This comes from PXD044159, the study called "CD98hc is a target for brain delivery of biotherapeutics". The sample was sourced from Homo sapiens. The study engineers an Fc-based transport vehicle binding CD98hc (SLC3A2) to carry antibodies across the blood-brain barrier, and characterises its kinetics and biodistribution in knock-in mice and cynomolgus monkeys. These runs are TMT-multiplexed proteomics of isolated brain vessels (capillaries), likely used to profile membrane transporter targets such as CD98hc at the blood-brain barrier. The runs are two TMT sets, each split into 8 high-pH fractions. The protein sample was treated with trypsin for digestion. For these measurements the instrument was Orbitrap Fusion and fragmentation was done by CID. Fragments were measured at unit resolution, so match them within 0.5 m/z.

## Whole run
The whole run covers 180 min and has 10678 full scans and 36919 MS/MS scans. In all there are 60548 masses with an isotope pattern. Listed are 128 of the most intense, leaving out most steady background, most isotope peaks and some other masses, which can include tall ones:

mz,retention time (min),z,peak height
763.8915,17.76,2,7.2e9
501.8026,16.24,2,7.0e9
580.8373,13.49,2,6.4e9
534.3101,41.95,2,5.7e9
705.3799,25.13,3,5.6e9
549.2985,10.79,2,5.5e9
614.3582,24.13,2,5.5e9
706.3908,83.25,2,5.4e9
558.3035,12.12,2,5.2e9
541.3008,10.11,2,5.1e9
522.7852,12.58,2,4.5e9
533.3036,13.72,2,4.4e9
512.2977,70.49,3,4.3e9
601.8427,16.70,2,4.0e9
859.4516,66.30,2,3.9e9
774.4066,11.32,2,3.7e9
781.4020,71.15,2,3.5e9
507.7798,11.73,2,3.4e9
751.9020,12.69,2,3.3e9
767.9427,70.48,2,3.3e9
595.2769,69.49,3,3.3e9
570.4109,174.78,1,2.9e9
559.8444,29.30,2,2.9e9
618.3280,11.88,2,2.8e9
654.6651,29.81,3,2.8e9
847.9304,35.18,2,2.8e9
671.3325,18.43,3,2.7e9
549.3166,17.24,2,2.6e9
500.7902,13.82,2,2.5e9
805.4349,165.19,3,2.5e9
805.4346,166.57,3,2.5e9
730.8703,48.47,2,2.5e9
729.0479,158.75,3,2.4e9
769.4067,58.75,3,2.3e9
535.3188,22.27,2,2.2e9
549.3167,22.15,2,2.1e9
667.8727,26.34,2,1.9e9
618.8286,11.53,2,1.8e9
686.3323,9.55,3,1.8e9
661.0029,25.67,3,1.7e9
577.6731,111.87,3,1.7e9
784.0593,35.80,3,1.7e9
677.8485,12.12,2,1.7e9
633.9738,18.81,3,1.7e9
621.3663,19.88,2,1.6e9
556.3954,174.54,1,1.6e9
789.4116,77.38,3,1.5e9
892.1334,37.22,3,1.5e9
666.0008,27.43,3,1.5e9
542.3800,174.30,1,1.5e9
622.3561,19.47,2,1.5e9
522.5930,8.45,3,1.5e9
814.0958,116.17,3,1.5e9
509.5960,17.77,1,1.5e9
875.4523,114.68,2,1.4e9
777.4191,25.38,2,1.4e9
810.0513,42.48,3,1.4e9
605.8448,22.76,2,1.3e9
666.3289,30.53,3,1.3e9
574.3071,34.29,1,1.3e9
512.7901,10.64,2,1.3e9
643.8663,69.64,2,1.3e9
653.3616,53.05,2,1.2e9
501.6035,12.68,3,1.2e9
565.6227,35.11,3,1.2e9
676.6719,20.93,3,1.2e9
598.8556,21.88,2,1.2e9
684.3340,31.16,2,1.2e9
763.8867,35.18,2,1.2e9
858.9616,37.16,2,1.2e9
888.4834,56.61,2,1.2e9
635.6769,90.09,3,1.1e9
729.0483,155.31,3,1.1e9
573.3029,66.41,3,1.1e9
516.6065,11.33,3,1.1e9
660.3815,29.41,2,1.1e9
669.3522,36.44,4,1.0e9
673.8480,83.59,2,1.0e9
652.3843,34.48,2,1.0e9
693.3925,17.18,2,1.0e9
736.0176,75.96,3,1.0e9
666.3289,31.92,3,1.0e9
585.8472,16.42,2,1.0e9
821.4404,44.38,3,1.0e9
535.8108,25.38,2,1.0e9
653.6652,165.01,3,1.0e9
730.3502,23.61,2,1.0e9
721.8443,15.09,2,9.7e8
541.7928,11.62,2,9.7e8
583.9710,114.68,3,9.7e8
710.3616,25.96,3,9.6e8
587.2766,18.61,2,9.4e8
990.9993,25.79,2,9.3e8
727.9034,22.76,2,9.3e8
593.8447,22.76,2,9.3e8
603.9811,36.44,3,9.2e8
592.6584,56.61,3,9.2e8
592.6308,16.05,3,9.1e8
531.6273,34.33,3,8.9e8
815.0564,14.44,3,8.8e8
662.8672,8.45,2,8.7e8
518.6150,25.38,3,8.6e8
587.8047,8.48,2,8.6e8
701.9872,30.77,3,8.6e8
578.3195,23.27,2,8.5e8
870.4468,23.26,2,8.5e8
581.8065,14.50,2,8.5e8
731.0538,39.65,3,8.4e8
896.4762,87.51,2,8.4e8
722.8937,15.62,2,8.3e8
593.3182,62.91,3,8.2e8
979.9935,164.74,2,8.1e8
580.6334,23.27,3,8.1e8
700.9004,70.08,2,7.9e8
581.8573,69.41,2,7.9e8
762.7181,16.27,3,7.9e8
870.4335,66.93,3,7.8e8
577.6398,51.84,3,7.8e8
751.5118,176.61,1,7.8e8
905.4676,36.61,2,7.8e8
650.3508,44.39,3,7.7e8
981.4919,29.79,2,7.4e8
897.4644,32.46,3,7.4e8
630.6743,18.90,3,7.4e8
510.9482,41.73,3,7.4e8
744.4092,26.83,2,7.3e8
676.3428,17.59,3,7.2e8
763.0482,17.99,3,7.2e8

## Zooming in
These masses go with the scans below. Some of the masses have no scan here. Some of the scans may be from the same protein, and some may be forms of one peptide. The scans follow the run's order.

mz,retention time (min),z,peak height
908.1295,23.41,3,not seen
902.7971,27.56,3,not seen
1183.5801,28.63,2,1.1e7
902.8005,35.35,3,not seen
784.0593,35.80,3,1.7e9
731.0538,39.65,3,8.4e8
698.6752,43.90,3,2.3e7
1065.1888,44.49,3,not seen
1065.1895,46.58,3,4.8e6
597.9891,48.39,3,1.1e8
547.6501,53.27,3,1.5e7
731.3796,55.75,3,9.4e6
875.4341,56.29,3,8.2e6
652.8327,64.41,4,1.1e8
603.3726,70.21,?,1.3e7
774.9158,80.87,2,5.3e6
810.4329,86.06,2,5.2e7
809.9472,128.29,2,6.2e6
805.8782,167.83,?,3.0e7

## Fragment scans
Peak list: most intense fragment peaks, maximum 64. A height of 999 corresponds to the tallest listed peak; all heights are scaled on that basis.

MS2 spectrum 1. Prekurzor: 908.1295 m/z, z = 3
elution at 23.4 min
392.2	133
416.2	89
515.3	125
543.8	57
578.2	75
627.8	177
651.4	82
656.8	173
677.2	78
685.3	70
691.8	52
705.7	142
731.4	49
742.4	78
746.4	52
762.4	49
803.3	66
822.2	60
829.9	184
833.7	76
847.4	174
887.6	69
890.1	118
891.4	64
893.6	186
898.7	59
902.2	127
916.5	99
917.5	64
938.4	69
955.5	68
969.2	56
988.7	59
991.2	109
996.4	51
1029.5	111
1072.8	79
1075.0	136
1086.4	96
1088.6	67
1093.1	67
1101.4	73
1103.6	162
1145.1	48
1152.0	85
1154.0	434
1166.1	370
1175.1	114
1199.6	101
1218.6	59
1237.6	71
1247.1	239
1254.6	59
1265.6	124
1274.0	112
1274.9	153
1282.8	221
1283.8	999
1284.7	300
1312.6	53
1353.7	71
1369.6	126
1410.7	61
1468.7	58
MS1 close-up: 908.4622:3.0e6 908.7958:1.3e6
Ion assignments: y(5) at 746.4 | y(6) +G at 803.3 | y(7) +P[Oxidation] at 916.5 | y(8) +P[Oxidation] at 1029.5 | y(8)²⁺ at 515.3 | y(9) +G at 1086.4 | y(9)²⁺ at 543.8 | y(10) +P[Oxidation] at 1199.6 | y(11) +P[Oxidation] at 1312.6 | y(11)²⁺ at 656.8 | y(12) +G at 1369.6 | y(12)²⁺ at 685.3 | y(13) +V at 1468.7 | y(18)²⁺ at 991.2 | y(20)²⁺ +PA at 1075.0 | y(21)²⁺ +G at 1103.6 | y(22)²⁺ +T at 1154.0 | y(23)²⁺ +E at 1218.6 | b(2) +[TMT6plex]-GE at 416.2 | b(6) at 742.4 | b(8) +GR at 955.5 | b(11) +P[Oxidation]GE at 1254.6 | b(11)²⁺ at 627.8 | b(12) +V at 1353.7 | b(13) +G at 1410.7 | b(13)²⁺ at 705.7 | b(14)²⁺ +P[Oxidation] at 762.4 | b(16)²⁺ +P[Oxidation]G at 847.4 | y(22)-H2O²⁺ at 1145.1 | b(8)-NH3 at 938.4 | b(11)-NH3 at 1237.6 | precursor-H2O³⁺ at 902.2 | y(7)+i at 917.5
ID: [TMT6plex]-GETGPAGRP[Oxidation]GEVGP[Oxidation]P[Oxidation]GP[Oxidation]P[Oxidation]GP[Oxidation]AGEK[TMT6plex]
Certainty: moderate, 70%
Other contenders: other (very low, 30%)

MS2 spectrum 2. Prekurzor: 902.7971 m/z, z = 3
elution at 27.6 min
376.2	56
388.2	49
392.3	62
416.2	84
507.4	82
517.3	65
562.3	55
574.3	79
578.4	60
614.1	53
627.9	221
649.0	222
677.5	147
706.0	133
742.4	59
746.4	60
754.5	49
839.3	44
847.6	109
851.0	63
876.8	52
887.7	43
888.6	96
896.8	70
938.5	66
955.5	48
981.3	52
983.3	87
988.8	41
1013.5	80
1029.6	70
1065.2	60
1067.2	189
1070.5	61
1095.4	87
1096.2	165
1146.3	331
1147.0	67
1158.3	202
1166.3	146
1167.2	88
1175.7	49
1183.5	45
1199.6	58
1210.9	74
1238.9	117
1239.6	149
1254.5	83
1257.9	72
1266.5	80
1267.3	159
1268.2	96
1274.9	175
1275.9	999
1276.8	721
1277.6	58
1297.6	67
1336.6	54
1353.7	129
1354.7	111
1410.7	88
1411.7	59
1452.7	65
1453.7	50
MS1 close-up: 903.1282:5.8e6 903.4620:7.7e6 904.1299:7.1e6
Ion assignments: no assignments
ID: no reliable match

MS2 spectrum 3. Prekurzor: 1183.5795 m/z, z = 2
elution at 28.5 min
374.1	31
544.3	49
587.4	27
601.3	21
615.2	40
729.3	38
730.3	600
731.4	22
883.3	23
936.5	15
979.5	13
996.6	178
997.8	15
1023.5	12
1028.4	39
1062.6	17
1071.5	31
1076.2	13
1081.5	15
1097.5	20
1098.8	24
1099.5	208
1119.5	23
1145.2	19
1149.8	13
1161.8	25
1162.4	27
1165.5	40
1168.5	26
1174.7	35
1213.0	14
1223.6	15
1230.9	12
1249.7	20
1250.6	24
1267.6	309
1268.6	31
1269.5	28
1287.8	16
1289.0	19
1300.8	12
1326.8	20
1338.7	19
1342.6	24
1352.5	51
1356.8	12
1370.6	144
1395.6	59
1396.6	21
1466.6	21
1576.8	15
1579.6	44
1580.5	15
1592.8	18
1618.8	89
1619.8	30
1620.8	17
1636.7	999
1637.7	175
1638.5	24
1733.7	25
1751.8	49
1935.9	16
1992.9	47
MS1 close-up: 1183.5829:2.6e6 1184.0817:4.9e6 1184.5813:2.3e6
Ion assignments: y(6) at 601.3 | y(7) +Q at 729.3 | y(10) +P[Oxidation]GP at 996.6 | y(11) +T at 1097.5 | y(13) +P[Oxidation]G at 1267.6 | y(15) +GA at 1395.6 | y(17) +P[Oxidation]A at 1579.6 | y(18) +G at 1636.7 | y(19) +D at 1751.8 | y(22) +P[Oxidation]GA at 1992.9 | b(2) +[TMT6plex]-GS at 374.1 | b(5) +P[Oxidation]GA at 615.2 | b(6) +D at 730.3 | b(10) at 1028.4 | b(11) +A at 1099.5 | b(14) +P[Oxidation]GT at 1370.6 | b(20) at 1935.9 | y(13)-H2O at 1249.7 | y(13)-NH3 at 1250.6 | y(18)-H2O at 1618.8 | y(19)-H2O at 1733.7 | b(11)-H2O at 1081.5 | b(14)-H2O at 1352.5 | a(5) at 587.4 | a(11) at 1071.5 | a(14) at 1342.6 | precursor-H2O²⁺ at 1174.7 | b(6)+i at 731.4 | y(13)+i at 1268.6 | y(15)+i at 1396.6 | y(17)+i at 1580.5
ID: [TMT6plex]-GSP[Oxidation]GADGP[Oxidation]AGAP[Oxidation]GTP[Oxidation]GPQGIAGQR
Certainty: moderate, 65%
Other contenders: other (very low, 35%)

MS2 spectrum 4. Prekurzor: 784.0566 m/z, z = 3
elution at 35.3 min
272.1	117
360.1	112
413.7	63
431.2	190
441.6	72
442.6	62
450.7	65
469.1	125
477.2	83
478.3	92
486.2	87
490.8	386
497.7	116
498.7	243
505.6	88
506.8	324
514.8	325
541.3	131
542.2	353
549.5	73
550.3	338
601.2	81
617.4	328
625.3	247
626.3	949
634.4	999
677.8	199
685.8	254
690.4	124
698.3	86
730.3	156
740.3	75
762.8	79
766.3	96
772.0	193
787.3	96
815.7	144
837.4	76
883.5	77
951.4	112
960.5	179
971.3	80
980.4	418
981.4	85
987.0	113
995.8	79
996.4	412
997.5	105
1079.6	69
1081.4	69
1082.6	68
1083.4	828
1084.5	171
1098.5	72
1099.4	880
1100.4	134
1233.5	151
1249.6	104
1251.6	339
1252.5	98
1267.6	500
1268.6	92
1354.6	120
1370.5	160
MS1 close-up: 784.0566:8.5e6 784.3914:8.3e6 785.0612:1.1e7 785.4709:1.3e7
Ion assignments: y(3) +GQR at 360.1 | y(4) +A at 431.2 | y(6) +GI at 601.2 | y(8)²⁺ +PQ at 413.7 | y(9) +G at 883.5 | y(10) +P at 980.4 | y(10)²⁺ at 490.8 | y(13) +P[Oxidation]GT at 1251.6 | y(13)²⁺ at 626.3 | y(15)²⁺ +GA at 690.4 | b(6) at 730.3 | b(7) +G at 787.3 | b(8)²⁺ +P[Oxidation] at 450.7 | b(9) +A at 971.3 | b(9)²⁺ at 486.2 | b(10)²⁺ +G at 514.8 | b(11) +A at 1099.4 | b(11)²⁺ at 550.3 | b(14) +P[Oxidation]GT at 1370.5 | b(14)²⁺ at 685.8 | b(16)²⁺ +PG at 762.8 | b(20)²⁺ at 960.5 | b(21)²⁺ +A at 996.4 | y(13)-H2O at 1233.5 | y(13)-H2O²⁺ at 617.4 | b(3)-H2O at 469.1 | b(20)-H2O²⁺ at 951.4 | b(21)-H2O²⁺ at 987.0 | b(23)-H2O²⁺ at 1079.6 | y(10)+i at 981.4 | b(11)+i at 1100.4 | y(13)+i at 1252.5
ID: [TMT6plex]-GSP[Oxidation]GADGP[Oxidation]AGAP[Oxidation]GTPGPQGIAGQR
Certainty: very low, 20%
Other contenders: [TMT6plex]-GSP[Oxidation]GADGPAGAP[Oxidation]GTP[Oxidation]GPQGIAGQR (very low, 10%); [TMT6plex]-GSP[Oxidation]GADGP[Oxidation]AGAPGTP[Oxidation]GPQGIAGQR (very low, 5%); other (moderate, 65%)

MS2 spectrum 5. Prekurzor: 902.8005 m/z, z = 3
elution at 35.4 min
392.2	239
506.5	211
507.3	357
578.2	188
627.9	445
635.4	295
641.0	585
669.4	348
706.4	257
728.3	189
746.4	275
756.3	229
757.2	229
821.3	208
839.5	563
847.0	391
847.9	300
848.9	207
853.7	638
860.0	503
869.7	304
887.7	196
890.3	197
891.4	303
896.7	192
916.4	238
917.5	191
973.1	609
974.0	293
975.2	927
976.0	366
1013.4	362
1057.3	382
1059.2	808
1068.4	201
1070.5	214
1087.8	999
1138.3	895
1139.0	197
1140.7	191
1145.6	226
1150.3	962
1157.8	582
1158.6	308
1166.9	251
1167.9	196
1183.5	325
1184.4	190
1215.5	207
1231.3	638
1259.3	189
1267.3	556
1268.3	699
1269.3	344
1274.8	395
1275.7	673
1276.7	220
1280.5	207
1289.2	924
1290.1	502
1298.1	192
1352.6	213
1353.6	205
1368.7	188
Ion assignments: y(5) at 746.4 | y(7) +P[Oxidation]G at 916.4 | y(8) +P at 1013.4 | y(8)²⁺ at 507.3 | y(9) +G at 1070.5 | y(10) +P[Oxidation] at 1183.5 | y(11) +P at 1280.5 | y(11)²⁺ at 641.0 | y(12)²⁺ +G at 669.4 | y(18)²⁺ at 975.2 | y(10)+i at 1184.4
ID: [TMT6plex]-GETGP[Oxidation]AGRP[Oxidation]GEVGPP[Oxidation]GPP[Oxidation]GP[Oxidation]AGEK[TMT6plex]
Certainty: very low, 25%
Other contenders: [TMT6plex]-GETGPAGRP[Oxidation]GEVGP[Oxidation]P[Oxidation]GPP[Oxidation]GP[Oxidation]AGEK[TMT6plex] (very low, 10%); other (moderate, 65%)

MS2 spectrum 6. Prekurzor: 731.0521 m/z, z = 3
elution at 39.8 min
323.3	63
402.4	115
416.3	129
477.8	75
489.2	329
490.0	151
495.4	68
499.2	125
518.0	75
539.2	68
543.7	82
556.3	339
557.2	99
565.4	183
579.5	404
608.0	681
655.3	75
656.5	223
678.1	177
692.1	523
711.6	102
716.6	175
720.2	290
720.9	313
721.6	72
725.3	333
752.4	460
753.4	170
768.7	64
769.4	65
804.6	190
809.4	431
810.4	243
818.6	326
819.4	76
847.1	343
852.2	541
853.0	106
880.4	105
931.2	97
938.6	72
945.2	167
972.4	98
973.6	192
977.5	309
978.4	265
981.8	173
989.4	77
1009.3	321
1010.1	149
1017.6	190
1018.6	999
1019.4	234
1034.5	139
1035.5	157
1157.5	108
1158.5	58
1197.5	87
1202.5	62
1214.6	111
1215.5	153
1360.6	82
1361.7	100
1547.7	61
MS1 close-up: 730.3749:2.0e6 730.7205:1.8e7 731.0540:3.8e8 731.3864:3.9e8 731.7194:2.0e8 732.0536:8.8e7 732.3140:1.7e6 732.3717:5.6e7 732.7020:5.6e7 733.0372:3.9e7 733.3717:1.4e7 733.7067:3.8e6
Ion assignments: y(5) at 499.2 | y(6) +G at 556.3 | y(7) +V at 655.3 | y(8) +P at 752.4 | y(9) +G at 809.4 | y(10) +A at 880.4 | y(11) +P at 977.5 | y(12) +G at 1034.5 | y(12)²⁺ at 518.0 | y(14) +PA at 1202.5 | y(16) +TG at 1360.6 | y(19)²⁺ +RGE at 852.2 | b(4)²⁺ at 323.3 | b(6)²⁺ +GE at 416.3 | b(8) +TG at 989.4 | b(8)²⁺ at 495.4 | b(9)²⁺ +P at 543.7 | b(10) +A at 1157.5 | b(10)²⁺ at 579.5 | b(11) +G at 1214.6 | b(11)²⁺ at 608.0 | b(12)²⁺ +P at 656.5 | b(13)²⁺ +A at 692.1 | b(14)²⁺ +G at 720.2 | b(15)²⁺ +P at 769.4 | b(16)²⁺ +V at 818.6 | b(17)²⁺ +G at 847.1 | b(19)²⁺ +PV at 945.2 | b(20)²⁺ +G at 973.6 | b(21)²⁺ +A at 1009.3 | y(6)-NH3 at 539.2 | b(8)-NH3 at 972.4 | b(11)-NH3 at 1197.5 | b(3) or y(11)²⁺ at 489.2 | precursor-H2O³⁺ at 725.3 | y(6)+i at 557.2 | y(8)+i at 753.4 | y(9)+i at 810.4 | b(10)+i at 1158.5
ID: [TMT6plex]-SGDRGETGPAGPAGPVGPVGAR
Certainty: very high, 99%

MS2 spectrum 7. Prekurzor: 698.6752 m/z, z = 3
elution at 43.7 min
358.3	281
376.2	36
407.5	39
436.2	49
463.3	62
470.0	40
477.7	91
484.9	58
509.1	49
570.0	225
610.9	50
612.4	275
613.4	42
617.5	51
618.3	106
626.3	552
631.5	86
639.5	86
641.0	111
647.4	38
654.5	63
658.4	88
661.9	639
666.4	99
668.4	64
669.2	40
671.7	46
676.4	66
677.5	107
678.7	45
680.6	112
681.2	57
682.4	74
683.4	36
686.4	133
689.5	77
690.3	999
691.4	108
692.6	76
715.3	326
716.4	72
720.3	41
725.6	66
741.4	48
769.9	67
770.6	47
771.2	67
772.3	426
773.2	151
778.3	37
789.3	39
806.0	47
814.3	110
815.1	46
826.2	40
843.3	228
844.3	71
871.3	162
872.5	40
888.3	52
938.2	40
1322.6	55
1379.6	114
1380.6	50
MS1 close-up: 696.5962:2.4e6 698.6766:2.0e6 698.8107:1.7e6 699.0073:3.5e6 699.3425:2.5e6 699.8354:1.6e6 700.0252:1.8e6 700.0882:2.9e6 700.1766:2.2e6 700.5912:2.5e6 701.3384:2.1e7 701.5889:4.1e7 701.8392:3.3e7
Ion assignments: y(6) at 618.3 | y(7) +P at 715.3 | y(7)²⁺ at 358.3 | y(8) +G at 772.3 | y(9) +A at 843.3 | y(13)²⁺ at 612.4 | y(14)²⁺ +G at 641.0 | b(6) at 814.3 | b(7) +G at 871.3 | b(10)²⁺ +PP[Oxidation]G at 570.0 | b(11)²⁺ +L at 626.3 | b(12) +A at 1322.6 | b(12)²⁺ at 661.9 | b(13) +G at 1379.6 | b(13)²⁺ at 690.3 | y(7)+i at 716.4 | y(8)+i at 773.2 | b(6)+i at 815.1 | y(9)+i at 844.3 | b(13)+i at 1380.6
ID: [TMT6plex]-GP[Oxidation]P[Oxidation]GP[Oxidation]MGPP[Oxidation]GLAGPP[Oxidation]GESGR
Certainty: very low, 20%
Other contenders: [TMT6plex]-GPP[Oxidation]GP[Oxidation]M[Oxidation]GPP[Oxidation]GLAGPP[Oxidation]GESGR (very low, 10%); [TMT6plex]-GP[Oxidation]P[Oxidation]GPM[Oxidation]GPP[Oxidation]GLAGPP[Oxidation]GESGR (very low, 10%); other (low, 60%)

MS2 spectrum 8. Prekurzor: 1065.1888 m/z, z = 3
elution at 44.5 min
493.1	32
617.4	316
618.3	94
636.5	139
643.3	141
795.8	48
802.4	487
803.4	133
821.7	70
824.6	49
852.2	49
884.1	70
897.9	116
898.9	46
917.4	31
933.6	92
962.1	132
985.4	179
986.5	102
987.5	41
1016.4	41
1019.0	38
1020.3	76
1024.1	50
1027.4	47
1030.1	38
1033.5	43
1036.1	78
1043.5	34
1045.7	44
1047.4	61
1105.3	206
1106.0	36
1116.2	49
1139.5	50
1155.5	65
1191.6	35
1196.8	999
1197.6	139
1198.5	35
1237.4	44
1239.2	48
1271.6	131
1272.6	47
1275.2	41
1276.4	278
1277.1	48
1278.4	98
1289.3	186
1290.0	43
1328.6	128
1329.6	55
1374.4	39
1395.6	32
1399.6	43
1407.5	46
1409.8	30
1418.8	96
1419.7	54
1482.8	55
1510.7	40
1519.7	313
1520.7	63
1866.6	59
Ion assignments: y(4) at 617.4 | y(6) +GQ at 802.4 | y(7) +D at 917.4 | y(11) at 1271.6 | y(11)²⁺ at 636.5 | y(12) +G at 1328.6 | y(13) +A at 1399.6 | y(22)²⁺ at 1105.3 | y(25)²⁺ +RGE at 1276.4 | y(28)²⁺ +P[Oxidation]GD at 1418.8 | b(5) at 643.3 | b(8) +RGE at 985.4 | b(8)²⁺ at 493.1 | b(10) +P[Oxidation]G at 1155.5 | b(14) at 1519.7 | b(15)²⁺ +A at 795.8 | b(16)²⁺ +G at 824.6 | b(17)²⁺ +F at 897.9 | b(18)²⁺ +A at 933.6 | b(19)²⁺ +G at 962.1 | b(20)²⁺ +P[Oxidation] at 1019.0 | b(23)²⁺ +P[Oxidation]GA at 1139.5 | b(24)²⁺ +D at 1196.8 | b(26)²⁺ +GQ at 1289.3 | y(4)+i at 618.3 | y(6)+i at 803.4 | b(8)+i at 986.5 | y(11)+i at 1272.6 | y(12)+i at 1329.6 | b(14)+i at 1520.7
ID: [TMT6plex]-GAP[Oxidation]GDRGEP[Oxidation]GPP[Oxidation]GPAGFAGP[Oxidation]P[Oxidation]GADGQP[Oxidation]GAK[TMT6plex]
Certainty: low, 60%
Other contenders: other (low, 40%)

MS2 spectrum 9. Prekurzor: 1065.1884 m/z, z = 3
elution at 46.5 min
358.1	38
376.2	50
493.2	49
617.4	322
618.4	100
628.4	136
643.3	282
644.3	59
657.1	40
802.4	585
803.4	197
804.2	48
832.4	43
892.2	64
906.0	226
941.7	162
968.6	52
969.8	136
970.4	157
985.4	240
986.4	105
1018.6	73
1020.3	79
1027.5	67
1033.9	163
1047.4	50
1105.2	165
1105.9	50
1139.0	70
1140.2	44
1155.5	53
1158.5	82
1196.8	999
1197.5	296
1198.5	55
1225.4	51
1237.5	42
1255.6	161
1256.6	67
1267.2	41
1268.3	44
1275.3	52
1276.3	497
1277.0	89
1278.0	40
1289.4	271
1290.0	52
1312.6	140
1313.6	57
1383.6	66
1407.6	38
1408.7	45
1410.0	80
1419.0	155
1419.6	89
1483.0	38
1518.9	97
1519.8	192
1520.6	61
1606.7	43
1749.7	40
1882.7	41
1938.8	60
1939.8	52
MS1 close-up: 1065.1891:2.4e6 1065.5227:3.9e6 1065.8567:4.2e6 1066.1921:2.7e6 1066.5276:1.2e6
Ion assignments: y(1) +K[TMT6plex] at 376.2 | y(4) +P[Oxidation]GA at 617.4 | y(6) +GQ at 802.4 | y(10) at 1158.5 | y(11) +P at 1255.6 | y(11)²⁺ at 628.4 | y(12) +G at 1312.6 | y(13) +A at 1383.6 | y(20)²⁺ at 1020.3 | y(22)²⁺ +P[Oxidation]G at 1105.2 | y(25)²⁺ +RGE at 1276.3 | y(28)²⁺ +P[Oxidation]GD at 1419.0 | b(2) +[TMT6plex]-GA at 358.1 | b(5) +P[Oxidation]GD at 643.3 | b(8) +RGE at 985.4 | b(8)²⁺ at 493.2 | b(10) +P[Oxidation]G at 1155.5 | b(15) at 1606.7 | b(16)²⁺ +G at 832.4 | b(17)²⁺ +F at 906.0 | b(18)²⁺ +A at 941.7 | b(19) +G at 1938.8 | b(20)²⁺ +P at 1018.6 | b(23)²⁺ +P[Oxidation]GA at 1139.0 | b(24)²⁺ +D at 1196.8 | b(26)²⁺ +GQ at 1289.4 | y(9)-H2O at 1027.5 | y(11)-H2O at 1237.5 | y(25)-H2O²⁺ at 1267.2 | b(19)²⁺ or y(29)³⁺ at 969.8 | y(4)+i at 618.4 | b(5)+i at 644.3 | y(6)+i at 803.4 | b(8)+i at 986.4 | y(11)+i at 1256.6 | y(12)+i at 1313.6 | b(19)+i at 1939.8
ID: [TMT6plex]-GAP[Oxidation]GDRGEP[Oxidation]GP[Oxidation]P[Oxidation]GPAGFAGPP[Oxidation]GADGQP[Oxidation]GAK[TMT6plex]
Certainty: very low, 35%
Other contenders: [TMT6plex]-GAP[Oxidation]GDRGEP[Oxidation]GPP[Oxidation]GP[Oxidation]AGFAGPP[Oxidation]GADGQP[Oxidation]GAK[TMT6plex] (very low, 30%); other (very low, 35%)

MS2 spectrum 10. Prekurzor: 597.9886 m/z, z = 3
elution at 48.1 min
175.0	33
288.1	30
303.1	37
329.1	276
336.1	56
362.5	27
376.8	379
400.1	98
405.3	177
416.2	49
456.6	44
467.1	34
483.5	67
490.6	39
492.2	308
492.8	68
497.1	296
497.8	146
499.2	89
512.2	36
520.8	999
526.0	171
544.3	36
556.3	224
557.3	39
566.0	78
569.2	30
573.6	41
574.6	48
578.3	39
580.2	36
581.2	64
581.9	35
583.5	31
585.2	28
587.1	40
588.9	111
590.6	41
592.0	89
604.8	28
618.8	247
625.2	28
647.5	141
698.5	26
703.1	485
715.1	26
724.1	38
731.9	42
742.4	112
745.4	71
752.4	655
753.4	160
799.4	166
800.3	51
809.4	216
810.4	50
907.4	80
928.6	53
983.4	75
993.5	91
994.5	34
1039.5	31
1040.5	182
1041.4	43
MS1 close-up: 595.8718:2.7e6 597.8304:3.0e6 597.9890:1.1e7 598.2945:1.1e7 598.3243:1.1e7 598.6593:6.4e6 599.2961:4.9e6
Relative to scan 6, the neutral mass is about 399.19 Da lighter. Recurring here: scan 6's y(5), y(6) and y(8). Moved by the same mass, divided by the ion's charge: scan 6's b(13)²⁺ to 492.2 (b(9)²⁺ here), b(14)²⁺ to 520.8 (b(10)²⁺ here), b(16)²⁺ to 618.8 (b(12)²⁺ here), b(17)²⁺ to 647.5 (b(13)²⁺ here).
Ion assignments: y(3) +GAR at 303.1 | y(5) +PV at 499.2 | y(6) +G at 556.3 | y(8) +PV at 752.4 | y(8)²⁺ at 376.8 | y(9)²⁺ +G at 405.3 | y(11) +P[Oxidation]A at 993.5 | y(11)²⁺ at 497.1 | y(12)²⁺ +G at 526.0 | b(2) +[TMT6plex]-GE at 416.2 | b(6) at 742.4 | b(7) +G at 799.4 | b(9) +P[Oxidation]A at 983.4 | b(9)²⁺ at 492.2 | b(10) +G at 1040.5 | b(10)²⁺ at 520.8 | b(11)²⁺ +P at 569.2 | b(12)²⁺ +V at 618.8 | b(13)²⁺ +G at 647.5 | y(9) or b(17)²⁺ at 809.4 | precursor-H2O³⁺ at 592.0 | y(6)+i at 557.3 | y(11)+i at 994.5 | b(10)+i at 1041.4
ID: [TMT6plex]-GETGPAGP[Oxidation]AGPVGPVGAR
Certainty: moderate, 75%
Other contenders: other (very low, 25%)

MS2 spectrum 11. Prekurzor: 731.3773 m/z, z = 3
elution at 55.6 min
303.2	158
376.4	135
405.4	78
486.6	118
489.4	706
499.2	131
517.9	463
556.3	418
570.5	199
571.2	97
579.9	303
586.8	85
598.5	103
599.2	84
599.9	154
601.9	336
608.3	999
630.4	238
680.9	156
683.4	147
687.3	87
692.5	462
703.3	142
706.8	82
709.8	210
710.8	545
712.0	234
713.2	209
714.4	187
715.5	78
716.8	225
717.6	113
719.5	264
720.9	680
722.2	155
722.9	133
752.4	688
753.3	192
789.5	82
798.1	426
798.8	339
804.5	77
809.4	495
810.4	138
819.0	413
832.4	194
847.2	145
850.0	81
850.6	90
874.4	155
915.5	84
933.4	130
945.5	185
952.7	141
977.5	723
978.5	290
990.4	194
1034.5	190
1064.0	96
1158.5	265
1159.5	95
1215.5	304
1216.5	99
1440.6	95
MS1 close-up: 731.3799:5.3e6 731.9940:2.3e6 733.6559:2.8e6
Against scan 6, the neutral mass is about 0.98 Da heavier. Recurring here: scan 6's b(19)²⁺, y(5), y(6), y(8), y(9), y(11), y(12) and y(12)²⁺.
Ion assignments: y(3) +GAR at 303.2 | y(5) +PV at 499.2 | y(6) +G at 556.3 | y(8) +PV at 752.4 | y(9) +G at 809.4 | y(9)²⁺ at 405.4 | y(11) +PA at 977.5 | y(11)²⁺ at 489.4 | y(12) +G at 1034.5 | y(12)²⁺ at 517.9 | y(14)²⁺ +PA at 601.9 | y(15)²⁺ +G at 630.4 | y(16)²⁺ +T at 680.9 | b(5) at 703.3 | b(6) +E at 832.4 | b(7) +T at 933.4 | b(8) +G at 990.4 | b(10) +PA at 1158.5 | b(10)²⁺ at 579.9 | b(11) +G at 1215.5 | b(11)²⁺ at 608.3 | b(13)²⁺ +PA at 692.5 | b(14) +G at 1440.6 | b(14)²⁺ at 720.9 | b(16)²⁺ +PV at 819.0 | b(19)²⁺ +GPV at 945.5 | b(7)-H2O at 915.5 | b(13)-H2O²⁺ at 683.4 | a(6) at 804.5 | y(8)+i at 753.3 | y(9)+i at 810.4 | y(11)+i at 978.5 | b(10)+i at 1159.5 | b(11)+i at 1216.5
ID: [TMT6plex]-SGDR[Deamidated]GETGPAGPAGPVGPVGAR
Certainty: high, 90%

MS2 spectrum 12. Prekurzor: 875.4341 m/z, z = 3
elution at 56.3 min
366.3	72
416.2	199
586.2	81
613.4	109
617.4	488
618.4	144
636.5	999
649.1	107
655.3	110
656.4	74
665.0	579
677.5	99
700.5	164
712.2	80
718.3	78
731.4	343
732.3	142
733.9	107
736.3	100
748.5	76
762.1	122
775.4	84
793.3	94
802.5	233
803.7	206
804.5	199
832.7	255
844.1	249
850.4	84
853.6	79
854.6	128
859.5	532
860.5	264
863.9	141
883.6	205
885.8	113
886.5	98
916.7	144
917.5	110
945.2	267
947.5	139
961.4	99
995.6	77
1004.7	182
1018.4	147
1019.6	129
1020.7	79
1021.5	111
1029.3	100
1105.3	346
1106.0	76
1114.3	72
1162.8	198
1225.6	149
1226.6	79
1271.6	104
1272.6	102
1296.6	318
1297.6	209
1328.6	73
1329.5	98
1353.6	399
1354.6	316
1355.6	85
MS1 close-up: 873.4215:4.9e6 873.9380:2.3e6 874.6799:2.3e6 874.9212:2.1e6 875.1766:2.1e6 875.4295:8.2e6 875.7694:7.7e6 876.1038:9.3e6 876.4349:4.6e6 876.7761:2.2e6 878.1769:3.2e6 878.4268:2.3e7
Ion assignments: y(4) at 617.4 | y(7) +DGQ at 917.5 | y(11) at 1271.6 | y(11)²⁺ at 636.5 | y(12) +G at 1328.6 | y(12)²⁺ at 665.0 | y(13)²⁺ +A at 700.5 | y(22)²⁺ at 1105.3 | b(2) +[TMT6plex]-GE at 416.2 | b(4) +P[Oxidation]G at 586.2 | b(7) +PP[Oxidation]G at 853.6 | b(9) +PA at 1021.5 | b(11) +GF at 1225.6 | b(12) +A at 1296.6 | b(12)²⁺ at 649.1 | b(13) +G at 1353.6 | b(13)²⁺ at 677.5 | b(14)²⁺ +P[Oxidation] at 733.9 | b(17)²⁺ +P[Oxidation]GA at 854.6 | b(20)²⁺ +DGQ at 1004.7 | b(20)-H2O²⁺ at 995.6 | a(5) at 655.3 | y(6) or y(15)²⁺ at 802.5 | y(4)+i at 618.4 | b(11)+i at 1226.6 | y(11)+i at 1272.6 | b(12)+i at 1297.6 | b(13)+i at 1354.6
ID: [TMT6plex]-GEP[Oxidation]GPP[Oxidation]GPAGFAGP[Oxidation]P[Oxidation]GADGQP[Oxidation]GAK[TMT6plex]
Certainty: very low, 35%
Other contenders: other (moderate, 65%)

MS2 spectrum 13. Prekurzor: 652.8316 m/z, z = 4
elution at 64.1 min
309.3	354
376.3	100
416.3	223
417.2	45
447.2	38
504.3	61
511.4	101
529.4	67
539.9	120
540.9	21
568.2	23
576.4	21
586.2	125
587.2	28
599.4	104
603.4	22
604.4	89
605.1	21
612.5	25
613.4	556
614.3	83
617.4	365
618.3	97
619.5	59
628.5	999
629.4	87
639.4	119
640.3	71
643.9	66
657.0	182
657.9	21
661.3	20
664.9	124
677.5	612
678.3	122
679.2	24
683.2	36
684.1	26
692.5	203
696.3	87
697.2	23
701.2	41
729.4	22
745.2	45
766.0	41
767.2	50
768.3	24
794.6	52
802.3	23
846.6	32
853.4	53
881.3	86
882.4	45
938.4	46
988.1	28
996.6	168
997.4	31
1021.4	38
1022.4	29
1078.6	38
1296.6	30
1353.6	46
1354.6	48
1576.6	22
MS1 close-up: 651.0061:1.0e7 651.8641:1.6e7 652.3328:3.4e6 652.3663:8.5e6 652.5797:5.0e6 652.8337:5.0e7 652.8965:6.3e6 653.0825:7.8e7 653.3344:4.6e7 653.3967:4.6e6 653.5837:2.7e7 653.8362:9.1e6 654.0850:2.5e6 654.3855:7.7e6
Ion assignments: y(1) +K[TMT6plex] at 376.3 | y(2) +A at 447.2 | y(3) +G at 504.3 | y(4) +P[Oxidation] at 617.4 | y(4)²⁺ at 309.3 | y(11)²⁺ at 628.5 | y(12)²⁺ +G at 657.0 | y(13)²⁺ +A at 692.5 | y(14)²⁺ +F at 766.0 | y(15)²⁺ +G at 794.6 | b(2) +[TMT6plex]-GE at 416.3 | b(3) +P[Oxidation] at 529.4 | b(4) +G at 586.2 | b(7) +PP[Oxidation]G at 853.4 | b(9) +PA at 1021.4 | b(10) +G at 1078.6 | b(10)²⁺ at 539.9 | b(11)²⁺ +F at 613.4 | b(12) +A at 1296.6 | b(13) +G at 1353.6 | b(13)²⁺ at 677.5 | b(17)²⁺ at 846.6 | b(20)²⁺ +DGQ at 996.6 | y(4)-H2O at 599.4 | b(4)-H2O at 568.2 | b(3)-H2O or b(9)²⁺ at 511.4 | b(2)+i at 417.2 | b(4)+i at 587.2 | y(4)+i at 618.3 | b(9)+i at 1022.4 | b(13)+i at 1354.6
ID: [TMT6plex]-GEP[Oxidation]GPP[Oxidation]GPAGFAGPP[Oxidation]GADGQP[Oxidation]GAK[TMT6plex]
Certainty: moderate, 65%
Other contenders: other (very low, 35%)

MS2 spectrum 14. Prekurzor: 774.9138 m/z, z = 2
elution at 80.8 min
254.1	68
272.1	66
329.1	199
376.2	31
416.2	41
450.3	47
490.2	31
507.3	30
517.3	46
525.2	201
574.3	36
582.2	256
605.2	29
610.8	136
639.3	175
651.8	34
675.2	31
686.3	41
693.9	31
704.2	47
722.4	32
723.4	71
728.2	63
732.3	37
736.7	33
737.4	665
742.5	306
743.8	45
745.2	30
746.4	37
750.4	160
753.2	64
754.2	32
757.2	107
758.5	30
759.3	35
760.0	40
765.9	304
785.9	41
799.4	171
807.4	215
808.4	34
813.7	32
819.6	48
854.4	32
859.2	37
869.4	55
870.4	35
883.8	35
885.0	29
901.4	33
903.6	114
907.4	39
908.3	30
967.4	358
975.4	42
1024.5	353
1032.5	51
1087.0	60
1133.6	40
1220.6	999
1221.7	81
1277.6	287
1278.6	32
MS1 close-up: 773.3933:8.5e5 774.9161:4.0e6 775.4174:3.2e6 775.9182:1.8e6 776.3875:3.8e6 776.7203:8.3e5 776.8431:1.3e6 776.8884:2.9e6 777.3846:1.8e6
Ion assignments: y(3) +PVG at 272.1 | y(4) +G at 329.1 | y(6) +PV at 525.2 | y(7) +G at 582.2 | y(9) +PA at 750.4 | y(10) +G at 807.4 | y(12) +PA at 975.4 | y(13) +G at 1032.5 | y(14) +T at 1133.6 | b(2) +[TMT6plex]-GE at 416.2 | b(3) +T at 517.3 | b(4) +G at 574.3 | b(6) +PA at 742.5 | b(7) +G at 799.4 | b(9) +PA at 967.4 | b(10) +G at 1024.5 | b(12) +PV at 1220.6 | b(13) +G at 1277.6 | y(3)-H2O at 254.1 | y(6)-H2O at 507.3 | y(9)-H2O at 732.3 | precursor-H2O²⁺ at 765.9 | y(10)+i at 808.4 | b(12)+i at 1221.7 | b(13)+i at 1278.6
ID: [TMT6plex]-GETGPAGPAGPVGPVG
Certainty: very high, 99%

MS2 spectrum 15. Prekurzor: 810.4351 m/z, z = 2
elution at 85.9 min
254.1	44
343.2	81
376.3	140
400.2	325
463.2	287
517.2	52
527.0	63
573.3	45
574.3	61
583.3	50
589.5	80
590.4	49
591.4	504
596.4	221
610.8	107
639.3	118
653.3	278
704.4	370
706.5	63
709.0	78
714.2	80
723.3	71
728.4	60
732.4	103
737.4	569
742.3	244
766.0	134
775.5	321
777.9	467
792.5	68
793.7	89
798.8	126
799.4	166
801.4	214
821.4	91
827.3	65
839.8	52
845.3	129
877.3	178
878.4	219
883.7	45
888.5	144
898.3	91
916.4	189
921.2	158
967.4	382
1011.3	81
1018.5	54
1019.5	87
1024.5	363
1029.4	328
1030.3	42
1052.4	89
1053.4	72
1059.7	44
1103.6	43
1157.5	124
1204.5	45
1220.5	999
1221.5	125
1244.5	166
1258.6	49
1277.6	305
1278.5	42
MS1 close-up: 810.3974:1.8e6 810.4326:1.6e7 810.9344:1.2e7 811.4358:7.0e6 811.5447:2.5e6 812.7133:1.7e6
Compared with scan 14, this peptide measures about 71.04 Da heavier. Recurring here: that scan's b(3), b(4), b(6), b(7), b(9), b(10), b(12) and b(13). Shifted by that mass: that scan's y(3) to 343.2 (y(4) here), y(4) to 400.2 (y(5) here), y(6) to 596.4 (y(7) here), y(9) to 821.4 (y(10) here), y(10) to 878.4 (y(11) here).
Ion assignments: y(4) at 343.2 | y(5) +G at 400.2 | y(7) +PV at 596.4 | y(10) +PAG at 821.4 | y(11) +G at 878.4 | y(15) at 1204.5 | b(3) +[TMT6plex]-GET at 517.2 | b(4) +G at 574.3 | b(6) +PA at 742.3 | b(7) +G at 799.4 | b(9) +PA at 967.4 | b(10) +G at 1024.5 | b(12) +PV at 1220.5 | b(13) +G at 1277.6 | a(6) at 714.2 | y(8) or b(5)-H2O at 653.3 | precursor-H2O²⁺ at 801.4 | b(12)+i at 1221.5 | b(13)+i at 1278.5
ID: [TMT6plex]-GETGPAGPAGPVGPVGA
Certainty: very high, 99%

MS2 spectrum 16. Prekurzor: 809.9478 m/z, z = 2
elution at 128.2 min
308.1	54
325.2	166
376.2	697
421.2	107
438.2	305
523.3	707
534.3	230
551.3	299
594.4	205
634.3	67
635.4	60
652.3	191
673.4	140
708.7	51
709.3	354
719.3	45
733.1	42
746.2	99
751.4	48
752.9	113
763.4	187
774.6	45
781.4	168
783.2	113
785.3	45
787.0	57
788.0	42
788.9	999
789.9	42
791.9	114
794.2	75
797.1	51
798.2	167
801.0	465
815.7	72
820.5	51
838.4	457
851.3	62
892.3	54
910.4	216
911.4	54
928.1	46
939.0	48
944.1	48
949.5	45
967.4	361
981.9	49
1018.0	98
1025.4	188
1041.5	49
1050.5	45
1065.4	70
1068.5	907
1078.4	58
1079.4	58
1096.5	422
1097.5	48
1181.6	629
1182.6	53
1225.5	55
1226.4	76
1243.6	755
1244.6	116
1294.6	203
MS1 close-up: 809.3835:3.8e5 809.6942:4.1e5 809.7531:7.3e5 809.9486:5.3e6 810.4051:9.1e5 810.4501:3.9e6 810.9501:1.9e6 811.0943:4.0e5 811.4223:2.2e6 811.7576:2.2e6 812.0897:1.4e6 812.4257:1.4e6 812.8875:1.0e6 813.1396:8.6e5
Ion assignments: y(1) +K[TMT6plex] at 376.2 | y(2) +F at 523.3 | y(3) +A at 594.4 | y(4) +D at 709.3 | y(5) +E at 838.4 | y(6) +E at 967.4 | y(7) +T at 1068.5 | y(8) +I at 1181.6 | y(9) +L at 1294.6 | y(11)²⁺ +PL at 752.9 | b(3) +NPL at 325.2 | b(4) +L at 438.2 | b(5) +I at 551.3 | b(6) +T at 652.3 | b(7) +E at 781.4 | b(8) +E at 910.4 | b(9) +D at 1025.4 | b(10) +A at 1096.5 | b(11) +F at 1243.6 | y(6)-H2O at 949.5 | y(7)-H2O at 1050.5 | b(3)-NH3 at 308.1 | b(4)-NH3 at 421.2 | b(5)-NH3 at 534.3 | b(6)-H2O at 634.3 | b(7)-H2O at 763.4 | b(10)-H2O at 1078.4 | b(11)-H2O at 1225.5 | precursor-H2O²⁺ at 801.0 | b(8)+i at 911.4 | b(10)+i at 1097.5 | y(8)+i at 1182.6 | b(11)+i at 1244.6
ID: NPLLITEEDAFK[TMT6plex]
Certainty: very high, 99%

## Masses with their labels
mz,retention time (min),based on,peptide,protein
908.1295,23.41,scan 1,[TMT6plex]-GETGPAGRP[Oxidation]GEVGP[Oxidation]P[Oxidation]GP[Oxidation]P[Oxidation]GP[Oxidation]AGEK[TMT6plex] (uncertain),"COL1A1, if the peptide is right"
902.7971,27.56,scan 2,unknown,-
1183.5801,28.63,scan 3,[TMT6plex]-GSP[Oxidation]GADGP[Oxidation]AGAP[Oxidation]GTP[Oxidation]GPQGIAGQR (uncertain),"COL1A1, if the peptide is right"
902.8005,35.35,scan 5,[TMT6plex]-GETGP[Oxidation]AGRP[Oxidation]GEVGPP[Oxidation]GPP[Oxidation]GP[Oxidation]AGEK[TMT6plex] (only a guess),"COL1A1, if the peptide is right"
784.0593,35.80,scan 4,[TMT6plex]-GSP[Oxidation]GADGP[Oxidation]AGAP[Oxidation]GTPGPQGIAGQR (only a guess),"COL1A1, if the peptide is right"
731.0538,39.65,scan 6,[TMT6plex]-SGDRGETGPAGPAGPVGPVGAR,COL1A1
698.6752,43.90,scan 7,[TMT6plex]-GP[Oxidation]P[Oxidation]GP[Oxidation]MGPP[Oxidation]GLAGPP[Oxidation]GESGR (only a guess),"COL1A1, if the peptide is right"
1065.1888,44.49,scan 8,[TMT6plex]-GAP[Oxidation]GDRGEP[Oxidation]GPP[Oxidation]GPAGFAGP[Oxidation]P[Oxidation]GADGQP[Oxidation]GAK[TMT6plex] (uncertain),"COL1A1, if the peptide is right"
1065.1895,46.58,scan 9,[TMT6plex]-GAP[Oxidation]GDRGEP[Oxidation]GP[Oxidation]P[Oxidation]GPAGFAGPP[Oxidation]GADGQP[Oxidation]GAK[TMT6plex] (only a guess),"COL1A1, if the peptide is right"
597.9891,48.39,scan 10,[TMT6plex]-GETGPAGP[Oxidation]AGPVGPVGAR (uncertain),"COL1A1, if the peptide is right"
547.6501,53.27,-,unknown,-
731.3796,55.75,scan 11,[TMT6plex]-SGDR[Deamidated]GETGPAGPAGPVGPVGAR,COL1A1
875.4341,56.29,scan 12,[TMT6plex]-GEP[Oxidation]GPP[Oxidation]GPAGFAGP[Oxidation]P[Oxidation]GADGQP[Oxidation]GAK[TMT6plex] (only a guess),"COL1A1, if the peptide is right"
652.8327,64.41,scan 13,[TMT6plex]-GEP[Oxidation]GPP[Oxidation]GPAGFAGPP[Oxidation]GADGQP[Oxidation]GAK[TMT6plex] (uncertain),"COL1A1, if the peptide is right"
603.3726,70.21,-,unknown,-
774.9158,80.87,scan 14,[TMT6plex]-GETGPAGPAGPVGPVG,COL1A1
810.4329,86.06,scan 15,[TMT6plex]-GETGPAGPAGPVGPVGA,COL1A1
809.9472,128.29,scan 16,NPLLITEEDAFK[TMT6plex],SWAP70
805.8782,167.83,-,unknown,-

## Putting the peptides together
- Scans 6, 11, 14 and 15: 3 peptides of Collagen alpha-1(I) chain (COL1A1, P02452). These scans cover residues 1063-1084 of its 1464 residues. Scans 1, 3, 4, 5, 7, 8, 9, 10, 12 and 13 may belong here too.